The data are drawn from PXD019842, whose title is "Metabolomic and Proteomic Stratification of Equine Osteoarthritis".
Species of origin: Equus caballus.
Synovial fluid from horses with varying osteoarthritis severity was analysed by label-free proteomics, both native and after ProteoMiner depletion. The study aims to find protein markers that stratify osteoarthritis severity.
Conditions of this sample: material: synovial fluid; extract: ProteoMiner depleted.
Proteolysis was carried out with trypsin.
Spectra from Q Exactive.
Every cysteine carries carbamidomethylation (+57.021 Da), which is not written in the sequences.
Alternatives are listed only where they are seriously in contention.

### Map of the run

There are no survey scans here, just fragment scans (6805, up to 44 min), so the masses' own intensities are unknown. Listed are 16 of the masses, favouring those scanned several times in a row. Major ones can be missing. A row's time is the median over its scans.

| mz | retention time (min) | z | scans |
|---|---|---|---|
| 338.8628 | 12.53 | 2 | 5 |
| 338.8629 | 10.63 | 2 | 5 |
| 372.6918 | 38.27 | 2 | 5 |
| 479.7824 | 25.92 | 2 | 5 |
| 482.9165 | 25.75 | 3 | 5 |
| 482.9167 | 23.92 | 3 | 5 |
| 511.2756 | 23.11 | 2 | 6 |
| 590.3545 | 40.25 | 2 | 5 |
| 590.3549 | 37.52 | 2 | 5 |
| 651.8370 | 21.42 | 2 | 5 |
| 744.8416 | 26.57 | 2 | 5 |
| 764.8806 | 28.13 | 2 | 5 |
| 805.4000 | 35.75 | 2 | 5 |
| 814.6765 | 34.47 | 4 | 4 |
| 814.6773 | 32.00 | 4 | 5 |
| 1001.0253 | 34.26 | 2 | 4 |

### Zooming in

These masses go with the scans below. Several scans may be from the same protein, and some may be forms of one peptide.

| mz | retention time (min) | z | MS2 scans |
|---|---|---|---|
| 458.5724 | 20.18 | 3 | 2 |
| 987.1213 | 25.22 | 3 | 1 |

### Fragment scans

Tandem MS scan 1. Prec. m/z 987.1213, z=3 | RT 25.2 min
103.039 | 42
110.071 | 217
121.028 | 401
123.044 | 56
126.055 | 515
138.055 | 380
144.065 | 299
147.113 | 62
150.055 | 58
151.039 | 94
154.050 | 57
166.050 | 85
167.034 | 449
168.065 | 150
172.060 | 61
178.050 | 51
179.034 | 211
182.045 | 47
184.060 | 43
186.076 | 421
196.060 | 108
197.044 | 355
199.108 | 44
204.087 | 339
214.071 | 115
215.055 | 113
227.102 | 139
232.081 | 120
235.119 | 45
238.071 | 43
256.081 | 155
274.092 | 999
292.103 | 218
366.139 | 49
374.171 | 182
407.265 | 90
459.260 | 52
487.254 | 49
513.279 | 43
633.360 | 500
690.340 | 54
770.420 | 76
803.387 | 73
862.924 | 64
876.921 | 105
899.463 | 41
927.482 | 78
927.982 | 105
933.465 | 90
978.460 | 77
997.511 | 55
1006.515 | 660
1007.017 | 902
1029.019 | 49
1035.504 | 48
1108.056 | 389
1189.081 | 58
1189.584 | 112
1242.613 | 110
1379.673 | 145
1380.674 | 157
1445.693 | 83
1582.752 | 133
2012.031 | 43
Putative IDs:
#1 ASPTRPSSMVVEHPEFLK, carrying O-linked sugar of composition HexNAc1Hex1NeuAc2 (+947.323 Da) at an undetermined site (0.90)
From: Gelsolin (GSN, A0A9L0TSS0)
Fragment assignments: 110.071 is imm(H), 138.055 is HexNAc fragment, 144.065 is HexNAc fragment, 147.113 is y(1), 168.065 is HexNAc-2H2O, 186.076 is HexNAc-H2O, 199.108 is PT internal, 204.087 is HexNAc, 227.102 is PE internal, 235.119 is HP internal, 274.092 is NeuAc-H2O, 292.103 is NeuAc, 366.139 is HexHexNAc, 374.171 is PEF internal, 407.265 is y(3), 487.254 is PEFL internal, 513.279 is b(5), 633.360 is y(5), 690.340 is b(13)++, 770.420 is y(6), 803.387 is b(15)++, 876.921 is b(16)++, 899.463 is y(7), 927.482 is y(16)++, 927.982 is y(16)++ isotope, 933.465 is b(17)++, 1006.515 is Y0++, 1007.017 is Y0++ isotope, 1108.056 is Y1++, 1242.613 is b(12), 1379.673 is b(13), 1380.674 is b(13) isotope, 2012.031 is Y0

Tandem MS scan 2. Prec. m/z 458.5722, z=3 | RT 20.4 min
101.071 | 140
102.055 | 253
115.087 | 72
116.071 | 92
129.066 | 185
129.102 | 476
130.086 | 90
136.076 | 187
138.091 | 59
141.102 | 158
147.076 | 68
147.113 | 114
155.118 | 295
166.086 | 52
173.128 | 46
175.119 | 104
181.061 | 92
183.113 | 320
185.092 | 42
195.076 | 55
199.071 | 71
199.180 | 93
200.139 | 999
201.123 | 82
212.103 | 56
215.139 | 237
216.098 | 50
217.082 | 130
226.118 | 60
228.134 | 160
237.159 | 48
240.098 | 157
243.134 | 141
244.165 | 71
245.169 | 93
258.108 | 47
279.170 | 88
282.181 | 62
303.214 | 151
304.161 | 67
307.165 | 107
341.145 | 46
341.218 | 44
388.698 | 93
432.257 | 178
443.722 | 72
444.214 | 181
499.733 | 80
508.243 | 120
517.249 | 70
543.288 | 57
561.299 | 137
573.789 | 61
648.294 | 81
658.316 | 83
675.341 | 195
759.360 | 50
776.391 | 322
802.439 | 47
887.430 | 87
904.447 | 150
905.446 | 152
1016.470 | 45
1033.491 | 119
Putative IDs:
#1 NLIEQTNEERK (0.99)
From: Clusterin (CLU, Q29482)
Fragment assignments: 101.071 is imm(Q), 102.055 is imm(E), 129.102 is y(1)-H2O, 130.086 is y(1)-NH3, 147.113 is y(1), 200.139 is a(2), 215.139 is IE-CO internal, 216.098 is TN internal, 228.134 is b(2), 240.098 is EQ-H2O internal, 243.134 is IE internal, 258.108 is EQ internal, 303.214 is y(2), 341.218 is b(3), 388.698 is y(6)++, 432.257 is y(3), 443.722 is y(7)-H2O++, 444.214 is y(7)-NH3++, 508.243 is y(8)-H2O++, 517.249 is y(8)++, 543.288 is y(4)-H2O, 561.299 is y(4), 573.789 is y(9)++, 658.316 is y(5)-NH3, 675.341 is y(5), 759.360 is y(6)-NH3, 776.391 is y(6), 887.430 is y(7)-NH3, 904.447 is y(7), 905.446 is y(7) isotope, 1016.470 is y(8)-NH3, 1033.491 is y(8)

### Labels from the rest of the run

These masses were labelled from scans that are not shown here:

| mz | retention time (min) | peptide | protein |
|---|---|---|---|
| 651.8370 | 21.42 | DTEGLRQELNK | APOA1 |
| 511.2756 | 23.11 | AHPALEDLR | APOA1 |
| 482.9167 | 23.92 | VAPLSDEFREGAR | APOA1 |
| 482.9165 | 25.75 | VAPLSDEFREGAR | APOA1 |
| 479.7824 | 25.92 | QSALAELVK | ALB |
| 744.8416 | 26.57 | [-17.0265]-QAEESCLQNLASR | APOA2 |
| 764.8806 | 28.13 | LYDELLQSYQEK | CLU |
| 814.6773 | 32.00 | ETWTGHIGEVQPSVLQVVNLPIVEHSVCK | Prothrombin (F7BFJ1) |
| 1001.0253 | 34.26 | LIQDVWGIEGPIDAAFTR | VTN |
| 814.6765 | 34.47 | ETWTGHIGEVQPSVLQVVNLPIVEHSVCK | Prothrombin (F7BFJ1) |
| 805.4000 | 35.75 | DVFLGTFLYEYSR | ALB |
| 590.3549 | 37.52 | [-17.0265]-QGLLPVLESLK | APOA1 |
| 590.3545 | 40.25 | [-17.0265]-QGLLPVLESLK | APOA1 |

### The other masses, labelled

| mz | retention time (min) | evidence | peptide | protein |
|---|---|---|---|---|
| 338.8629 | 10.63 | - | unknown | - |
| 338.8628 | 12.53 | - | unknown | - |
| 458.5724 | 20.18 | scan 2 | NLIEQTNEERK | CLU |
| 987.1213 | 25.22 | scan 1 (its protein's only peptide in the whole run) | ASPTRPSSMVVEHPEFLK, carrying O-linked sugar of composition HexNAc1Hex1NeuAc2 (+947.323 Da) at an undetermined site | GSN (rests on one peptide) |
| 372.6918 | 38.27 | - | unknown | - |